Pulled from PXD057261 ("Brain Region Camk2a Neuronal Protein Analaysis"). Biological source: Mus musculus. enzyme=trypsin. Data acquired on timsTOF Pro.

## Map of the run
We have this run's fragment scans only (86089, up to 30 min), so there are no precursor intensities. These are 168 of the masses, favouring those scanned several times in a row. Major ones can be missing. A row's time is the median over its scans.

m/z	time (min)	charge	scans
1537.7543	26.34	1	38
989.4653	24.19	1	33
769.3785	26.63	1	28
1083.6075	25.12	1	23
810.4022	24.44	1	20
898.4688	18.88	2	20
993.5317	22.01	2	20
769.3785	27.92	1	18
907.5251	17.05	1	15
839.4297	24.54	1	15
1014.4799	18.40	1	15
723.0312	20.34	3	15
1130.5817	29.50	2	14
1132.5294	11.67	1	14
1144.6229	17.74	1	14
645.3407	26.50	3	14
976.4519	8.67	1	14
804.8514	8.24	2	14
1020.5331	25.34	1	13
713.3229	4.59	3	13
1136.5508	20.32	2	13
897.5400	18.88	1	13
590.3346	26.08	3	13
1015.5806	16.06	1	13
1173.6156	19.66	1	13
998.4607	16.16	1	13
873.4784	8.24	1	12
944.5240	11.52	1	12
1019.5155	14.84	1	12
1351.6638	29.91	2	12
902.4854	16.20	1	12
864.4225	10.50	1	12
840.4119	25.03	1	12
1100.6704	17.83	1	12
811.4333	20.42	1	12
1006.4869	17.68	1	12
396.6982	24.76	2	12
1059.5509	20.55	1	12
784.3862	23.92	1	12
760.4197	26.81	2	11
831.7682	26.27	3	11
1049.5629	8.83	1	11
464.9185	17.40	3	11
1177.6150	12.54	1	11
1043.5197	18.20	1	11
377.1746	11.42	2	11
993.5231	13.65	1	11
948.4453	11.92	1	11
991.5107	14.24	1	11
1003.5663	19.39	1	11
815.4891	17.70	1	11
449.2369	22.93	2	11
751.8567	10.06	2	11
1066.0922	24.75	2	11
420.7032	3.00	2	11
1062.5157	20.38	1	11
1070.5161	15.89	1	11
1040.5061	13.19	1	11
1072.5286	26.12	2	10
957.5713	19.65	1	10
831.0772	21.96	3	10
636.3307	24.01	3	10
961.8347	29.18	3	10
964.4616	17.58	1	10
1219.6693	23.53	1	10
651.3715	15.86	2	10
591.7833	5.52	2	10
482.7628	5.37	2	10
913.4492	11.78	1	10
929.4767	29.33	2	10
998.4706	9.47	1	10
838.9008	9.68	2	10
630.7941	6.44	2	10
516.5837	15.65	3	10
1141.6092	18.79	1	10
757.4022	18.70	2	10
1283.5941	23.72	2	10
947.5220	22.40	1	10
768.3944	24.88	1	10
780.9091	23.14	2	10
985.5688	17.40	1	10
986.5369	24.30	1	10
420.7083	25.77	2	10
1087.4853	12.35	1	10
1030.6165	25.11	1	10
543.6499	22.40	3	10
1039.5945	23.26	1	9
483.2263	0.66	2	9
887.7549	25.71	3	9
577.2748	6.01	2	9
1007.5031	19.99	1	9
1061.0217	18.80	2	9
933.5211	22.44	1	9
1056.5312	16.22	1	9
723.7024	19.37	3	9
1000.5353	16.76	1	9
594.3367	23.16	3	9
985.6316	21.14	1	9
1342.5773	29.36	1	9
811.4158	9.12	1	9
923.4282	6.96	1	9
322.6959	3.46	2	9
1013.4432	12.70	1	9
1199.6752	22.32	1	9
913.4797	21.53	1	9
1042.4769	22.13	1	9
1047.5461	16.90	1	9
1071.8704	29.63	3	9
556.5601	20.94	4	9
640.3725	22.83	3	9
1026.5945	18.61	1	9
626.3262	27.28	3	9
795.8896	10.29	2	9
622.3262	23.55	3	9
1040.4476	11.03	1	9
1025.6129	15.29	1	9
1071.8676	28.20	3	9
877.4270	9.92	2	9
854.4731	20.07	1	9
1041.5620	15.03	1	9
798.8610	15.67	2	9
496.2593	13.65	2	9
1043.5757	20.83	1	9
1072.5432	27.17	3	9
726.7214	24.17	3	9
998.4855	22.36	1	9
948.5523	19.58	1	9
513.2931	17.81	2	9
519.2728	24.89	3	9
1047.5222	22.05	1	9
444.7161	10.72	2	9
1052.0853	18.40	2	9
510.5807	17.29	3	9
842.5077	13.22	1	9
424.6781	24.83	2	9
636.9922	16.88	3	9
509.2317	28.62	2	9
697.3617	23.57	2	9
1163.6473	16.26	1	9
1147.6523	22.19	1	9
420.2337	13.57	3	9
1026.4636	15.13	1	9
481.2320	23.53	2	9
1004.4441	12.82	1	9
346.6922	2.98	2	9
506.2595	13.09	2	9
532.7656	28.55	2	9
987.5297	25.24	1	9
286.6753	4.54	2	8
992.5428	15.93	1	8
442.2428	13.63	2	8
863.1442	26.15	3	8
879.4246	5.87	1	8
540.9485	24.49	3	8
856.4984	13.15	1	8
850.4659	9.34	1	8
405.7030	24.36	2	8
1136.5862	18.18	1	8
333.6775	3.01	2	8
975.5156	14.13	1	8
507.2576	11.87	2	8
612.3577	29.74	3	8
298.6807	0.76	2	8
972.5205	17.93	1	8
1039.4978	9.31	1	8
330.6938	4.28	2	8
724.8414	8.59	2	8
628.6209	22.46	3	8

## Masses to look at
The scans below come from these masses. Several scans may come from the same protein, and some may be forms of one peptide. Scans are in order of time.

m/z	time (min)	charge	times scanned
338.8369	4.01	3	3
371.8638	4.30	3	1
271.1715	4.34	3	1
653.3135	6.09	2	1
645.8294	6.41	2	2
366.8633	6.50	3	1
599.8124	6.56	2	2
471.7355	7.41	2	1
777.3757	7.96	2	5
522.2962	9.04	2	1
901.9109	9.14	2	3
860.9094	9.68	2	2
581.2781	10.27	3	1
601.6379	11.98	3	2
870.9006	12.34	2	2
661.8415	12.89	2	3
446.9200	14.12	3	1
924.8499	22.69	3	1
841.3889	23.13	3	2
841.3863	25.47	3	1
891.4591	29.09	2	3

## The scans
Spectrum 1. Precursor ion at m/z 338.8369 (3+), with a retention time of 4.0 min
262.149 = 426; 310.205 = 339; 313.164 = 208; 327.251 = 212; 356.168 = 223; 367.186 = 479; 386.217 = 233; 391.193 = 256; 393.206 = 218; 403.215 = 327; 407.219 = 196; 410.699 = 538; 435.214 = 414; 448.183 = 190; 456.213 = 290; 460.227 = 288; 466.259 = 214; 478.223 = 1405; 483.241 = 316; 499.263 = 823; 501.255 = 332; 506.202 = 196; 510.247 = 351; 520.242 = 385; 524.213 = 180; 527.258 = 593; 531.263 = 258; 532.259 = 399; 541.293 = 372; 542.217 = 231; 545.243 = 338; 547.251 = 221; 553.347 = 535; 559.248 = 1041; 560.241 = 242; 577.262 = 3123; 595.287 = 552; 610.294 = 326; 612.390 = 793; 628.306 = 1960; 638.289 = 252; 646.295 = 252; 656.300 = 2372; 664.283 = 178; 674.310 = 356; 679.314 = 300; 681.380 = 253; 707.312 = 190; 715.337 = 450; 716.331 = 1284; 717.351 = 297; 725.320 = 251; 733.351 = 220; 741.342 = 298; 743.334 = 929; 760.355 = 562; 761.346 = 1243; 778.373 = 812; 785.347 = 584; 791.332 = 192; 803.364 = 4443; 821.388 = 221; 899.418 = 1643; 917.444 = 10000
Peptide matches:
* PPSRGEESR 0.99
Matched peaks: 262.149 is y2; 391.193 is y3; 520.242 is y4; 577.262 is y5; 733.351 is y6; 367.186 is y6++; 410.699 is y7++; 917.444 is y8; 559.248 is y5-H2O; 560.241 is y5-NH3; 715.337 is y6-H2O; 716.331 is y6-NH3; 803.364 is y7-NH3; 899.418 is y8-H2O; 527.258 is int PSRGE; 656.300 is int PSRGEE

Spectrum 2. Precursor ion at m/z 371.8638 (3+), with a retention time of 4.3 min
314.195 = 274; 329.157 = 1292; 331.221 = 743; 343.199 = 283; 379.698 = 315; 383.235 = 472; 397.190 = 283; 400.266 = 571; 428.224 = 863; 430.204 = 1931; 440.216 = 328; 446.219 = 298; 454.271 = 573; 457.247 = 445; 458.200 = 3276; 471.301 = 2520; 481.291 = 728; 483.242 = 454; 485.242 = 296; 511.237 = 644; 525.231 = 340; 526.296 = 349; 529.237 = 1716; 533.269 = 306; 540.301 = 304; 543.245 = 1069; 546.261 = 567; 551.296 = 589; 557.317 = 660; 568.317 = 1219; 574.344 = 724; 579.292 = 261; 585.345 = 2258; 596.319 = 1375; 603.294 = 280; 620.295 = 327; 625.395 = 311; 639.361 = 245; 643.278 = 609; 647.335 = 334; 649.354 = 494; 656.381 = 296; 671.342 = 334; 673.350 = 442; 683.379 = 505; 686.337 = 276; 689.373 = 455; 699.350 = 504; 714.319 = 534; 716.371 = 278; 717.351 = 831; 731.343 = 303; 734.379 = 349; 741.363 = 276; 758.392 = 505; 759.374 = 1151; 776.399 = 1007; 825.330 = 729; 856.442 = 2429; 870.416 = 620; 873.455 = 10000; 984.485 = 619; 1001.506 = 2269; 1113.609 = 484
Peptide matches:
* GRDEANARPK 0.99
Matched peaks: 400.266 is y3; 471.301 is y4; 585.345 is y5; 656.381 is y6; 329.157 is b3; 458.200 is b4; 529.237 is b5; 643.278 is b6; 714.319 is b7; 870.416 is b8; 383.235 is y3-NH3; 454.271 is y4-NH3; 568.317 is y5-NH3; 639.361 is y6-NH3; 430.204 is a4

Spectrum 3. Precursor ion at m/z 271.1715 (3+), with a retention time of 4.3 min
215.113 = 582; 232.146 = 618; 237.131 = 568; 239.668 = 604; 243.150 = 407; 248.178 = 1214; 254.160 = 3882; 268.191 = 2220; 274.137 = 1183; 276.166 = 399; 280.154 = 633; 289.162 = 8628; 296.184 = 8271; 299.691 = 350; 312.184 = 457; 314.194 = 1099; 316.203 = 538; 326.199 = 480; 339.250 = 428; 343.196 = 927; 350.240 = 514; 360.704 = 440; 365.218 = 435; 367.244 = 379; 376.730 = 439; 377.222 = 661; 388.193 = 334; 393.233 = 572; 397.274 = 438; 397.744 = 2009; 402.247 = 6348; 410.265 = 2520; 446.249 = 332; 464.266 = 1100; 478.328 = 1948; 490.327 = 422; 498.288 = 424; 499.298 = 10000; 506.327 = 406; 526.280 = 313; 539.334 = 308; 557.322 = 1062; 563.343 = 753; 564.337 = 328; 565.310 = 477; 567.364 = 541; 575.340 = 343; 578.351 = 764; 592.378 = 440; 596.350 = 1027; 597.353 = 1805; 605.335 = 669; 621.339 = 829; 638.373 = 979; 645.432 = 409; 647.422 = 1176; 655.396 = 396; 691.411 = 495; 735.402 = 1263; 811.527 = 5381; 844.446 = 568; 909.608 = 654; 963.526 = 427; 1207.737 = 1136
Peptide matches:
* RRPIGGR 0.98
Matched peaks: 289.162 is y3; 402.247 is y4; 499.298 is y5; 655.396 is y6; 410.265 is b3; 215.113 is y2-NH3; 638.373 is y6-NH3; 296.184 is b2-NH3; 393.233 is b3-NH3; 506.327 is b4-NH3; 563.343 is b5-NH3; 254.160 is int RP; 367.244 is int RPI

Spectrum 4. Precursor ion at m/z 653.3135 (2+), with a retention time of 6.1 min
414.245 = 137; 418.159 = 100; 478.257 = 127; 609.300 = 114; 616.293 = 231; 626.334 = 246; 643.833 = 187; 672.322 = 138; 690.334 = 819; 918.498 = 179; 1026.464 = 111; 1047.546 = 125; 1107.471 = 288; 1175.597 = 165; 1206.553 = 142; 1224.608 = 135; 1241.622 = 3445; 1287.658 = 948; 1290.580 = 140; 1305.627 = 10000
Peptide matches:
* VVNTSDPDM[+15.9949]RR 0.90
Matched peaks: 478.257 is y3; 690.334 is y5; 1206.553 is y10; 616.293 is b6; 626.334 is y5-CH4SO; 672.322 is y5-H2O; 1305.627 is p

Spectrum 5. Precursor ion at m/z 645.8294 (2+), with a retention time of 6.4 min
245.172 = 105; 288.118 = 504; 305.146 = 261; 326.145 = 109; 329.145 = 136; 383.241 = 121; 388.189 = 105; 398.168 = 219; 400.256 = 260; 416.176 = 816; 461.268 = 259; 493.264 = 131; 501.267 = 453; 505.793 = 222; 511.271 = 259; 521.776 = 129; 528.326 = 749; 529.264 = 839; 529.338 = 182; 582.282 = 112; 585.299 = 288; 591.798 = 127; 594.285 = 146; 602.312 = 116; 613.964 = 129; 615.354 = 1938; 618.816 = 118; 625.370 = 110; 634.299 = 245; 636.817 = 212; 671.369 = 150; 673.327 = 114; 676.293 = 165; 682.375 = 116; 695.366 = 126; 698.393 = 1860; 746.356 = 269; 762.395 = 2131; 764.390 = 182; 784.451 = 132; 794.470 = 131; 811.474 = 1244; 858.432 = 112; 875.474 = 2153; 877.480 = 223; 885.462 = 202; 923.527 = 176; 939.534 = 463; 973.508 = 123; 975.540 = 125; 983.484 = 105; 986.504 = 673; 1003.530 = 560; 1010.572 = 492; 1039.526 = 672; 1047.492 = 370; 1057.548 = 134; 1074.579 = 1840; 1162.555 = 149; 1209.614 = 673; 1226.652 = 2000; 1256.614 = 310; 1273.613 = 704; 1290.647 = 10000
Peptide matches:
* SEAQLM[+15.9949]SGARPK 0.99
Matched peaks: 528.326 is y5; 615.354 is y6; 762.395 is y7; 875.474 is y8; 1003.530 is y9; 1074.579 is y10; 602.312 is y11++; 288.118 is b3; 416.176 is b4; 529.264 is b5; 676.293 is b6; 1047.492 is b10; 383.241 is y3-NH3; 698.393 is y7-CH4SO; 811.474 is y8-CH4SO; 939.534 is y9-CH4SO; 986.504 is y9-NH3; 493.264 is y9-H2O++; 1010.572 is y10-CH4SO; 1057.548 is y10-NH3; 398.168 is b4-H2O; 983.484 is b10-CH4SO; 501.267 is a5; 636.817 is p-H2O++; 1290.647 is p; 329.145 is int EAQ

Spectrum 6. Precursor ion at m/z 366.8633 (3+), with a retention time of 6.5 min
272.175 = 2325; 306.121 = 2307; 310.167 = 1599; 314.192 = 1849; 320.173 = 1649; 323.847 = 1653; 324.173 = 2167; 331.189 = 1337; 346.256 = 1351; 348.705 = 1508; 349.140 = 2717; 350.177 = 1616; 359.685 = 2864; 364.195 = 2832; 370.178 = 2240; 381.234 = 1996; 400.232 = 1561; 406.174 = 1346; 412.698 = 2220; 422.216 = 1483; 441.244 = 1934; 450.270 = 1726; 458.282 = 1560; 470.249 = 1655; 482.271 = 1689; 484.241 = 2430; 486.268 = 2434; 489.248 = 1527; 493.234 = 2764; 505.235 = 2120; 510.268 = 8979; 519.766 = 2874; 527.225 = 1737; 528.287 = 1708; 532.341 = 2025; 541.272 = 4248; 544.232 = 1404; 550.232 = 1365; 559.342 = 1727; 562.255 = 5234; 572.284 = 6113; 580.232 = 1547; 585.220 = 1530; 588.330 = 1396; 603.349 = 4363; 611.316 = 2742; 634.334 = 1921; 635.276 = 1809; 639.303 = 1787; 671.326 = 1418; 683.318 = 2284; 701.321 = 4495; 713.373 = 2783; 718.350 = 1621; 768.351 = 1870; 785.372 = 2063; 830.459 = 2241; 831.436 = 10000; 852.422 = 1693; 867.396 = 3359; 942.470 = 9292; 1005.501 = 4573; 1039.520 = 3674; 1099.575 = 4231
Peptide matches:
* [-17.0265]-QRLEEERR 0.95
Matched peaks: 718.350 is y5; 831.436 is y6; 510.268 is b4; 639.303 is b5; 768.351 is b6; 314.192 is y2-NH3; 572.284 is y4-NH3; 701.321 is y5-NH3; 364.195 is b3-NH3; 493.234 is b4-NH3; 482.271 is a4; 611.316 is a5

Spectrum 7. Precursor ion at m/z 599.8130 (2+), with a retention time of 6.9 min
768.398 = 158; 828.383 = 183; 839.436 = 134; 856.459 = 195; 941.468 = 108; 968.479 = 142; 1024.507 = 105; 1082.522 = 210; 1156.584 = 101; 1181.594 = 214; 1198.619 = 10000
Peptide matches:
* VNEAREELT[-18.0106]R 0.40
Matched peaks: 856.459 is y7; 828.383 is b7; 941.468 is b8; 1024.507 is b9; 768.398 is y6-NH3; 839.436 is y7-NH3; 968.479 is y8-NH3; 1082.522 is y9-NH3; 1198.619 is p

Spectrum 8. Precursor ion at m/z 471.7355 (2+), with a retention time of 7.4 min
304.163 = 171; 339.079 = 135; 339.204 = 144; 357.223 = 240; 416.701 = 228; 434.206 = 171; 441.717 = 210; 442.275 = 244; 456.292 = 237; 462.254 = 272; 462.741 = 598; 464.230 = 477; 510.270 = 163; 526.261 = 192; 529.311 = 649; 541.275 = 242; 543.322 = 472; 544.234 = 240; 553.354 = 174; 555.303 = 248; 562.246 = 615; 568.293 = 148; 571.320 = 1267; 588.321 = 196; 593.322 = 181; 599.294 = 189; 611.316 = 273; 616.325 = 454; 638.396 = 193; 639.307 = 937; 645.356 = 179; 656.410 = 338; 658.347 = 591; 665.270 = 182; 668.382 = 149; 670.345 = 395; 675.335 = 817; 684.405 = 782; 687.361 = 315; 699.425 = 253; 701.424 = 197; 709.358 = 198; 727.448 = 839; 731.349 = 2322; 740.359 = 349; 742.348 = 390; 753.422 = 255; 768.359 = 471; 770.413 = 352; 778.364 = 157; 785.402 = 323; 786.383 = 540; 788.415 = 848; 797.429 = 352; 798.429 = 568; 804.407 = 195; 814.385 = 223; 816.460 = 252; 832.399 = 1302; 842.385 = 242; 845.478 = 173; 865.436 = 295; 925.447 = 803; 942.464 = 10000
Compared with scan 6, this peptide measures about 156.11 Da lighter. The peaks in common include scan 6's b4, b5 and b6. Moved by the same mass: that scan's y5 to 562.246 (y4 here), y6 to 675.335 (y5 here).
Peptide matches:
* [-17.0265]-QRLEEER 0.90
Matched peaks: 304.163 is y2; 562.246 is y4; 675.335 is y5; 510.270 is b4; 639.307 is b5; 768.359 is b6; 544.234 is y4-H2O; 611.316 is a5; 740.359 is a6; 942.464 is p

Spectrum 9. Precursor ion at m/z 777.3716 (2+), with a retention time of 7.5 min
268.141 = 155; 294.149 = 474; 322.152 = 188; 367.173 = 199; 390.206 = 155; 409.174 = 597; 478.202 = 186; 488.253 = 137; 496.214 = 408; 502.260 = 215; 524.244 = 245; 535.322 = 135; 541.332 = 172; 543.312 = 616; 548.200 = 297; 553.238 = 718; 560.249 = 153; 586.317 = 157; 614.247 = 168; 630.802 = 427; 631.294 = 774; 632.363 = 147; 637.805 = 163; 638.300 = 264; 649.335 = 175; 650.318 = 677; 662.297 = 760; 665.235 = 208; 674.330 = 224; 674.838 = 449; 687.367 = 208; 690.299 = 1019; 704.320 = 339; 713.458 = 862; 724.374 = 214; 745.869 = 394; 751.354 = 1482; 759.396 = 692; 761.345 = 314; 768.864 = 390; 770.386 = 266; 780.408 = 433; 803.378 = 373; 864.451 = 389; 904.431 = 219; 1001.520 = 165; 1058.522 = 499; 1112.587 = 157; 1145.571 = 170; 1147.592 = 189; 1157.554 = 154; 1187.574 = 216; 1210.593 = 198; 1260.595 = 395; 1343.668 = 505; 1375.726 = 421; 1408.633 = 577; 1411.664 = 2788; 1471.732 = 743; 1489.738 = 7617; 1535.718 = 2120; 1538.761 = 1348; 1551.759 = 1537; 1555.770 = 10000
Peptide matches:
* AAHSEGHITAGLDM[+15.9949]K 0.99
Matched peaks: 294.149 is y2; 409.174 is y3; 650.318 is y6; 864.451 is y8; 1001.520 is y9; 1058.522 is y10; 1187.574 is y11; 637.805 is y12++; 1411.664 is y13; 367.173 is b4; 496.214 is b5; 553.238 is b6; 690.299 is b7; 803.378 is b8; 904.431 is b9; 1145.571 is b12; 1260.595 is b13; 630.802 is b13++; 704.320 is b14++; 586.317 is y6-CH4SO; 687.367 is y7-CH4SO; 478.202 is b5-H2O; 662.297 is a7; 768.864 is p-NH3++

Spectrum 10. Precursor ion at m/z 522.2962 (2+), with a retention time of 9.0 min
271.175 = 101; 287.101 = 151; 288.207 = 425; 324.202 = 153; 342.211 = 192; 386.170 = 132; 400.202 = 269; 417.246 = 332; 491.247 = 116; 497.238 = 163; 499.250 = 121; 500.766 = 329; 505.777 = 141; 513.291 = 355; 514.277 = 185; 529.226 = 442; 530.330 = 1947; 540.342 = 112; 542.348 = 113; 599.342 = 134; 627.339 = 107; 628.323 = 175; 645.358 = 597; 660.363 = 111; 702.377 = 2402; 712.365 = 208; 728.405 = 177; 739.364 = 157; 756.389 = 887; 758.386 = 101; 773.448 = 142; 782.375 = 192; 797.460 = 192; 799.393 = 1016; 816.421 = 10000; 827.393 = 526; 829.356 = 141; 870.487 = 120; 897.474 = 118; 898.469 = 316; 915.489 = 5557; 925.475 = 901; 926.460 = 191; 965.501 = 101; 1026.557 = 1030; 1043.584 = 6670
Peptide matches:
* KVNGDIEIR 0.99
Matched peaks: 417.246 is y3; 530.330 is y4; 645.358 is y5; 702.377 is y6; 816.421 is y7; 915.489 is y8; 342.211 is b3; 756.389 is b7; 271.175 is y2-NH3; 799.393 is y7-NH3; 400.202 is y7-NH3++; 897.474 is y8-H2O; 898.469 is y8-NH3; 324.202 is b3-H2O; 497.238 is b5-NH3; 739.364 is b7-NH3; 513.291 is p-H2O++; 1043.584 is p; 287.101 is int NGD; 386.170 is int VNGD

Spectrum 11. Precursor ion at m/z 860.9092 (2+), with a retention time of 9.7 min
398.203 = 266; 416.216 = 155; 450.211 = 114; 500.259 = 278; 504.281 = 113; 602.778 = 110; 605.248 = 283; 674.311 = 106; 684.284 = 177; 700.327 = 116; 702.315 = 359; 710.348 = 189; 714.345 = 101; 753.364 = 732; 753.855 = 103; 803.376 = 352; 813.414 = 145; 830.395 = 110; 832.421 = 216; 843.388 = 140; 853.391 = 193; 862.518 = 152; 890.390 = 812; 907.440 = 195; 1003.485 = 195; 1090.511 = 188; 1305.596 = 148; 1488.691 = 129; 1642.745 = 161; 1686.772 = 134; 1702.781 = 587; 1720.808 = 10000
Peptide matches:
* SQSLTNSLSTSDTSHR 0.99
Matched peaks: 500.259 is y4; 702.315 is y6; 803.376 is y7; 890.390 is y8; 1003.485 is y9; 1090.511 is y10; 602.778 is y11++; 1305.596 is y12; 753.364 is y14++; 416.216 is b4; 1488.691 is y14-NH3; 398.203 is b4-H2O; 700.327 is b7-H2O; 813.414 is b8-H2O; 1720.808 is p

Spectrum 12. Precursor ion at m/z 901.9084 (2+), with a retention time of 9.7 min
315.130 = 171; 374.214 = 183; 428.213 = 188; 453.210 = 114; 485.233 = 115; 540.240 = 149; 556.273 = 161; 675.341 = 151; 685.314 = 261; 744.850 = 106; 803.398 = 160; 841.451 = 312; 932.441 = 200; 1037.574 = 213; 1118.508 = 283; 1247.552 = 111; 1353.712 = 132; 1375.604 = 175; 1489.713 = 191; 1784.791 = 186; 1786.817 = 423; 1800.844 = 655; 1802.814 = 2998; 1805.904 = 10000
Peptide matches:
* NAELGAEGEEQDSVAQR 0.90
Matched peaks: 374.214 is y3; 675.341 is y6; 803.398 is y7; 932.441 is y8; 1118.508 is y10; 1247.552 is y11; 1375.604 is y13; 744.850 is y14++; 315.130 is b3; 428.213 is b4; 485.233 is b5; 556.273 is b6; 685.314 is b7; 1802.814 is p

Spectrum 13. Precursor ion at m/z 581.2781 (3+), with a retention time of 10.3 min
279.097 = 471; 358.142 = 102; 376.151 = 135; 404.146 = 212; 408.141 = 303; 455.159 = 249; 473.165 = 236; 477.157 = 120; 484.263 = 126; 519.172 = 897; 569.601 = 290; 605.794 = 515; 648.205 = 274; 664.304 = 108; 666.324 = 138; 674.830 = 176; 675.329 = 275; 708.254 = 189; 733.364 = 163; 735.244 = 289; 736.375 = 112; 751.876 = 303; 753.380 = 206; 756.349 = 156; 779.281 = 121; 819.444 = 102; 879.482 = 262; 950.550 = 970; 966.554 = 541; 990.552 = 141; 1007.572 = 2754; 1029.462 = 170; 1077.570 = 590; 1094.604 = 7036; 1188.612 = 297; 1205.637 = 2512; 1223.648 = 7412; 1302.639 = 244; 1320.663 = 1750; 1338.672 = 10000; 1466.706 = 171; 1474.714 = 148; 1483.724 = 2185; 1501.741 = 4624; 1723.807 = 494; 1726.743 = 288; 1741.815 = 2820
Peptide matches: unidentified

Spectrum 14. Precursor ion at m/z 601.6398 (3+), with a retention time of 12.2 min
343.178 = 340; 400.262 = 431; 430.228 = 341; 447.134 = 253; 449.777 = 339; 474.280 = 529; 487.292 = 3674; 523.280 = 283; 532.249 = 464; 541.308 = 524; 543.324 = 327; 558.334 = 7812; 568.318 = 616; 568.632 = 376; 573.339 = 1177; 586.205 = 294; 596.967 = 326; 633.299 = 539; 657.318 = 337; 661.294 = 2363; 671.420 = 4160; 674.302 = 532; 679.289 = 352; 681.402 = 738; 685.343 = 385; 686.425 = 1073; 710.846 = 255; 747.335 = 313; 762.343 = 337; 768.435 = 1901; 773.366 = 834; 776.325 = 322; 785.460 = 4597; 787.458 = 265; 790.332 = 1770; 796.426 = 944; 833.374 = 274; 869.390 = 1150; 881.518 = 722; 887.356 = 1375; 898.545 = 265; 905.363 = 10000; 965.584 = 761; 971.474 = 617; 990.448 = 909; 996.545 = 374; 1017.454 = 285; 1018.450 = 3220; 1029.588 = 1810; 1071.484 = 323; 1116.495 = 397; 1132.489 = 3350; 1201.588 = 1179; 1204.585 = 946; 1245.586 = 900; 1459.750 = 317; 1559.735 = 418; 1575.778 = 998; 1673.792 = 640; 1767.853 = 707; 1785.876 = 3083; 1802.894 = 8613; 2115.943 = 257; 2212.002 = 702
Peptide matches:
* YRDPEEDLNLASRPK 0.99
Matched peaks: 400.262 is y3; 487.292 is y4; 558.334 is y5; 671.420 is y6; 785.460 is y7; 898.545 is y8; 449.777 is y8++; 532.249 is b4; 661.294 is b5; 790.332 is b6; 905.363 is b7; 1018.450 is b8; 1132.489 is b9; 1245.586 is b10; 1559.735 is b13; 541.308 is y5-NH3; 768.435 is y7-NH3; 881.518 is y8-NH3; 996.545 is y9-NH3; 887.356 is b7-H2O; 633.299 is a5; 762.343 is a6; 990.448 is a8; 1802.894 is p

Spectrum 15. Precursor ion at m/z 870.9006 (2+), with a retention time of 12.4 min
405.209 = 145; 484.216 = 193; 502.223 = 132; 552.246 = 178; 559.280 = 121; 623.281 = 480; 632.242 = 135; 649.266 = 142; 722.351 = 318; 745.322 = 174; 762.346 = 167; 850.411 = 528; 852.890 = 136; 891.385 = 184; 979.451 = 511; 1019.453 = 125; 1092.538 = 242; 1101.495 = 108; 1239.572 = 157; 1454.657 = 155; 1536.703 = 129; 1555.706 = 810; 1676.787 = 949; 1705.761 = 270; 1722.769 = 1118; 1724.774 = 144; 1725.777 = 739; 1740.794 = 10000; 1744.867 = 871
Peptide matches:
* ANTGSAM[+15.9949]LEQVAM[+15.9949]TER 0.99
Matched peaks: 405.209 is y3; 552.246 is y4; 623.281 is y5; 722.351 is y6; 850.411 is y7; 979.451 is y8; 1092.538 is y9; 1239.572 is y10; 1454.657 is y13; 1555.706 is y14; 502.223 is b6; 649.266 is b7; 762.346 is b8; 891.385 is b9; 1019.453 is b10; 559.280 is y5-CH4SO; 484.216 is b6-H2O; 632.242 is b7-NH3; 745.322 is b8-NH3; 1101.495 is b11-NH3; 1740.794 is p

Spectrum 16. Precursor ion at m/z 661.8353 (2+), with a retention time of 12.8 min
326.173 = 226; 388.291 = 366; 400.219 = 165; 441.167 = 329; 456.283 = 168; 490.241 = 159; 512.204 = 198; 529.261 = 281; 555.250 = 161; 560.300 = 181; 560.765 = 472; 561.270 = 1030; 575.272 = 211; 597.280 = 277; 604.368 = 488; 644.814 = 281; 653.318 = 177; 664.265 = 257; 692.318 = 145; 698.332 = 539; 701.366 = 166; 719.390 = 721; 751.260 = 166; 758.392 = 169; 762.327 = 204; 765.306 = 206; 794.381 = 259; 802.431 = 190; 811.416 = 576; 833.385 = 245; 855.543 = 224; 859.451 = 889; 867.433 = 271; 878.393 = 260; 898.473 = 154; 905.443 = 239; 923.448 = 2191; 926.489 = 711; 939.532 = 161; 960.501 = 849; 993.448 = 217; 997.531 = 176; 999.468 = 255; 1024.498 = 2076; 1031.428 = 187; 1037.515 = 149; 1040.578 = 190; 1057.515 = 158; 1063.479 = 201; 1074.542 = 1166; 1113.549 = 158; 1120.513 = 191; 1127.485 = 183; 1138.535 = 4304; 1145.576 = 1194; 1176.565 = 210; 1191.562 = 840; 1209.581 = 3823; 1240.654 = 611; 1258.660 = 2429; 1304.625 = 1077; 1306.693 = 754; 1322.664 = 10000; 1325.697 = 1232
Peptide matches:
* IANTGM[+15.9949]DTDKIK 0.99
Matched peaks: 388.291 is y3; 604.368 is y5; 719.390 is y6; 923.448 is y8; 1024.498 is y9; 1138.535 is y10; 1209.581 is y11; 400.219 is b4; 1063.479 is b10; 1176.565 is b11; 802.431 is y7-CH4SO; 859.451 is y8-CH4SO; 905.443 is y8-H2O; 960.501 is y9-CH4SO; 1074.542 is y10-CH4SO; 1120.513 is y10-H2O; 560.765 is y10-H2O++; 561.270 is y10-NH3++; 1145.576 is y11-CH4SO; 1191.562 is y11-H2O; 999.468 is b10-CH4SO; 653.318 is p-NH3++; 1322.664 is p

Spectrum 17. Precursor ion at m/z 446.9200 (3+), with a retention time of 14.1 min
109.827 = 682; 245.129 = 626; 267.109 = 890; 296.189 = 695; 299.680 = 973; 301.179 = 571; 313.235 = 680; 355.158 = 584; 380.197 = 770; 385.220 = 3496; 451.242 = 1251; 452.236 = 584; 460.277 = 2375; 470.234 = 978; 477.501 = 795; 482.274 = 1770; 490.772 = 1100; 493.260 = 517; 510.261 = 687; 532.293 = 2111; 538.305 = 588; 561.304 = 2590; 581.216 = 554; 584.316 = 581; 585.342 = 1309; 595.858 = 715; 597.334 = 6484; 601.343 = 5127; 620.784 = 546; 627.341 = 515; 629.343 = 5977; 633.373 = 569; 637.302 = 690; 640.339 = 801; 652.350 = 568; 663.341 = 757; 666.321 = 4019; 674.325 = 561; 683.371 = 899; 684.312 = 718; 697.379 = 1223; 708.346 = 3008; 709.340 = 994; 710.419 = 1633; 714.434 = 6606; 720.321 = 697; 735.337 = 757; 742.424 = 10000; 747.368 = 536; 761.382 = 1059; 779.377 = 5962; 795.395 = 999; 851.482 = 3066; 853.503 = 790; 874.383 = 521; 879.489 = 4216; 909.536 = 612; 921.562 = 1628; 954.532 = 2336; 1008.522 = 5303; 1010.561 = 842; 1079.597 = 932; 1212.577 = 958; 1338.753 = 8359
Peptide matches:
* IRDPFIHEIAK 0.99
Matched peaks: 460.277 is y4; 597.334 is y5; 710.419 is y6; 954.532 is y8; 385.220 is b3; 482.274 is b4; 629.343 is b5; 742.424 is b6; 879.489 is b7; 1008.522 is b8; 561.304 is b9++; 601.343 is a5; 714.434 is a6; 851.482 is a7; 1338.753 is p

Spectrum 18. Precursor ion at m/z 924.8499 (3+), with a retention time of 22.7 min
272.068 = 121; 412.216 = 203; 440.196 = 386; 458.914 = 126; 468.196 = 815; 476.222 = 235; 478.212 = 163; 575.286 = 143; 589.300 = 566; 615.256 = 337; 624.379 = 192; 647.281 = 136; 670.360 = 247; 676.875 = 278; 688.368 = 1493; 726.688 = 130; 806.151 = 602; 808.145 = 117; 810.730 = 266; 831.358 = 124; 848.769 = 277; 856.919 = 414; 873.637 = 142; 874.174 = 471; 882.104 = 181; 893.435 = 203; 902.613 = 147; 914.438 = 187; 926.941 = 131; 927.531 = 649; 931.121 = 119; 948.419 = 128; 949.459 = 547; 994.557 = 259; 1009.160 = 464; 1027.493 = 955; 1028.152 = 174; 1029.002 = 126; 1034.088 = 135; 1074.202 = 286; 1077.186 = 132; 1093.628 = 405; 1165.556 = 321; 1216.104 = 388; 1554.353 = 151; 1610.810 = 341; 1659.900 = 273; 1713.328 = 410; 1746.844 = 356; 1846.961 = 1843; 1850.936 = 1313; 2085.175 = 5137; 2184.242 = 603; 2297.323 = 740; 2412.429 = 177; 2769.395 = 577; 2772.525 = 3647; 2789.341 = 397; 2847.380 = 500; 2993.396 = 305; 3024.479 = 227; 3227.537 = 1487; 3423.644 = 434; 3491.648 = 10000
Peptide matches:
* M[+15.9949]SQLLVPGATVPSPLRPWGPQTKPAK 0.60
Matched peaks: 1659.900 is y15; 994.557 is y19++; 2085.175 is y20; 2184.242 is y21; 2297.323 is y22; 476.222 is b4; 589.300 is b5; 688.368 is b6; 1034.088 is y20-H2O++; 670.360 is b6-H2O; 2772.525 is p

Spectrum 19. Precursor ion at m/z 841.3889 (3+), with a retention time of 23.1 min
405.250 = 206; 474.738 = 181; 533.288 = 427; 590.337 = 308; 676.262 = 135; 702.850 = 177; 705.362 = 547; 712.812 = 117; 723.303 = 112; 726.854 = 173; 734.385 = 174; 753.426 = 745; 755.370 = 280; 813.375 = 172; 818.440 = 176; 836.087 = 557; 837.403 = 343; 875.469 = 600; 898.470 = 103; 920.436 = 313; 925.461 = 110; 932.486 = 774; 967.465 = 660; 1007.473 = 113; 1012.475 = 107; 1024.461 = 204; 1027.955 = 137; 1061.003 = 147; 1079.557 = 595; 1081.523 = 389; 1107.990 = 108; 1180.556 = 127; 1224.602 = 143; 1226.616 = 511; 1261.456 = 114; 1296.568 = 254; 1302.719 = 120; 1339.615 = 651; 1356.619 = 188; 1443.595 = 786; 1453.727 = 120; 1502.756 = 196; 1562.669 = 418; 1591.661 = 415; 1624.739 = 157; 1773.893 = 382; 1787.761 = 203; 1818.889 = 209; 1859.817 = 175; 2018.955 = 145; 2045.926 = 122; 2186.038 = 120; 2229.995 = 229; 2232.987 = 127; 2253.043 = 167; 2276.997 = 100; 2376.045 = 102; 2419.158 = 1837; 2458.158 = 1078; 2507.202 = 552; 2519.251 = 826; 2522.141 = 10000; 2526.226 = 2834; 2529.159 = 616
Peptide matches:
* YRLWVDSC[+57.0215]SEM[+15.9949]FGGLDIC[+57.0215]AVK 0.90
Matched peaks: 590.337 is y5; 705.362 is y6; 818.440 is y7; 875.469 is y8; 932.486 is y9; 1079.557 is y10; 1296.568 is b10; 1443.595 is b11; 2045.926 is b17; 2276.997 is b19; 2376.045 is b20; 2522.141 is p

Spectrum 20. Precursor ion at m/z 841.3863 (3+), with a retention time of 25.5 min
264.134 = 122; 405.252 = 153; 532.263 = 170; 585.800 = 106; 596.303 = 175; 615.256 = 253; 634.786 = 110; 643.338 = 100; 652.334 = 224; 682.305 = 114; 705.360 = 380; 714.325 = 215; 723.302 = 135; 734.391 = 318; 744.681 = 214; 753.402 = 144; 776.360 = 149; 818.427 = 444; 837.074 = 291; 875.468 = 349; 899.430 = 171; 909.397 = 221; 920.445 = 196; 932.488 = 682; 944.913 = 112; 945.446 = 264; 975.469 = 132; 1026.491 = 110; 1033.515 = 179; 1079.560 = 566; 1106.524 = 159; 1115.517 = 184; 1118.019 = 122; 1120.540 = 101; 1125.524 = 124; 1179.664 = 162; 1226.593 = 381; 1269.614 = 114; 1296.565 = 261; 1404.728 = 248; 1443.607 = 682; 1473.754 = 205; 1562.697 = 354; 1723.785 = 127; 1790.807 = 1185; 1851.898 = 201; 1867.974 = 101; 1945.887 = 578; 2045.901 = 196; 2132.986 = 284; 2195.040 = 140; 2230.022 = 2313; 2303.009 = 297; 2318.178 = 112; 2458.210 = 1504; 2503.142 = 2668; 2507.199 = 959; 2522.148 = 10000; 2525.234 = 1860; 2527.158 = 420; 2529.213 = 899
The same precursor as scan 19, but 2 min later. Recurring here: scan 19's b10, b11, b17, y6, y8, y9 and y10.
Peptide matches:
* YRLWVDSC[+57.0215]SEM[+15.9949]FGGLDIC[+57.0215]AVK 0.90
Matched peaks: 705.360 is y6; 875.468 is y8; 932.488 is y9; 1079.560 is y10; 1226.593 is y11; 1296.565 is b10; 1443.607 is b11; 909.397 is b15++; 2045.901 is b17; 2522.148 is p

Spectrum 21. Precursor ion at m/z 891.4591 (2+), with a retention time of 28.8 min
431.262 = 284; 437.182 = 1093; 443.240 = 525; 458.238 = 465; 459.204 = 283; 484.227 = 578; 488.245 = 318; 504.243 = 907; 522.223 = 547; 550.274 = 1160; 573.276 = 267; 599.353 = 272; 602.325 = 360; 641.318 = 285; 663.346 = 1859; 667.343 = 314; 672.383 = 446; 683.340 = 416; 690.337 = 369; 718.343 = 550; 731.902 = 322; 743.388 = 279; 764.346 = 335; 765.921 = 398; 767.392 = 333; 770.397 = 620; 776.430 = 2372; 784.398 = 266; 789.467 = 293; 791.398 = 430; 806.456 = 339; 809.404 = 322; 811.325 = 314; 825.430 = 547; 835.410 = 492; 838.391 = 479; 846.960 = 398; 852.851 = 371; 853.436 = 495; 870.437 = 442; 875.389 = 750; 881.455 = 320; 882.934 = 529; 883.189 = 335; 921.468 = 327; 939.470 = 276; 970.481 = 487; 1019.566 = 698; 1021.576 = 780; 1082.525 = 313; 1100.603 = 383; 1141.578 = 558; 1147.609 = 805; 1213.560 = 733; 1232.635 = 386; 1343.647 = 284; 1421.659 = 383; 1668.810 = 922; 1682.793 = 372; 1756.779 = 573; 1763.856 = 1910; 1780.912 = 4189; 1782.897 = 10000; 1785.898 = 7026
Peptide matches:
* ISSAEFEELLLLM[+15.9949]DR 0.99
Matched peaks: 437.182 is y3; 550.274 is y4; 663.346 is y5; 776.430 is y6; 1147.609 is y9; 791.398 is y13++; 1668.810 is y14; 764.346 is b7; 1232.635 is b11; 599.353 is y5-CH4SO; 875.389 is b8-H2O; 882.934 is p-NH3++

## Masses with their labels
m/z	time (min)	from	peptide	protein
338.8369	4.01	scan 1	PPSRGEESR	Fxr2
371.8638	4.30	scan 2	GRDEANARPK	Gprasp2
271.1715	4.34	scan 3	RRPIGGR	Fxr2
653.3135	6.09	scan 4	VVNTSDPDM[+15.9949]RR	Emc7
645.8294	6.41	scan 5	SEAQLM[+15.9949]SGARPK	Gprasp2
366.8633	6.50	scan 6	[-17.0265]-QRLEEERR	Dbnl
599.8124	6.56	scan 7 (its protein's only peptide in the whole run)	VNEAREELT[-18.0106]R (only a guess)	Arf2, if the peptide is right (rests on one peptide)
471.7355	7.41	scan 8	[-17.0265]-QRLEEER	Dbnl
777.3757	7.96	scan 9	AAHSEGHITAGLDM[+15.9949]K	Cct2
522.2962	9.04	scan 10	KVNGDIEIR	Syn3
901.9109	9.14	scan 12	NAELGAEGEEQDSVAQR	Gprasp2
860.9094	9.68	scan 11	SQSLTNSLSTSDTSHR	Syn3
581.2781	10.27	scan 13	unassigned	-
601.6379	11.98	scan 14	YRDPEEDLNLASRPK	Gprasp2
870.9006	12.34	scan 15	ANTGSAM[+15.9949]LEQVAM[+15.9949]TER	Syn3
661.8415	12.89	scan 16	IANTGM[+15.9949]DTDKIK	Cct2
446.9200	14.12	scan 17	IRDPFIHEIAK	Gprasp2
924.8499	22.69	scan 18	M[+15.9949]SQLLVPGATVPSPLRPWGPQTKPAK (uncertain)	Syn3, if the peptide is right
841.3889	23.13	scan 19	YRLWVDSC[+57.0215]SEM[+15.9949]FGGLDIC[+57.0215]AVK	Syn3
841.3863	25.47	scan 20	YRLWVDSC[+57.0215]SEM[+15.9949]FGGLDIC[+57.0215]AVK	Syn3
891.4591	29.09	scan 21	ISSAEFEELLLLM[+15.9949]DR	Gprasp2

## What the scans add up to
- Scans 1 and 3: 2 peptides of FMR1 autosomal homolog 2 (Fxr2, A0A991EKZ2). These scans cover residues 550-565 of its 749 residues.
- Scans 2, 5, 12, 14, 17 and 21: 6 peptides of G-protein coupled receptor-associated sorting protein 2 (Gprasp2, Q8BUY8). These scans cover residues 85-96, 301-310, 466-480, 520-536 and 583-608 of its 826 residues.
- Scans 6 and 8: 2 peptides of Drebrin-like protein (Dbnl, Q62418). These scans cover residues 203-210 of its 436 residues.
- Scans 9 and 16: 2 peptides of T-complex protein 1 subunit beta (Cct2, P80314). These scans cover residues 239-250 and 467-481 of its 535 residues.
- Scans 10, 11, 15, 19 and 20: 4 peptides of Synapsin-3 (Syn3, Q8JZP2). These scans cover residues 112-120, 315-351 and 538-553 of its 579 residues. Scan 18 may belong here too.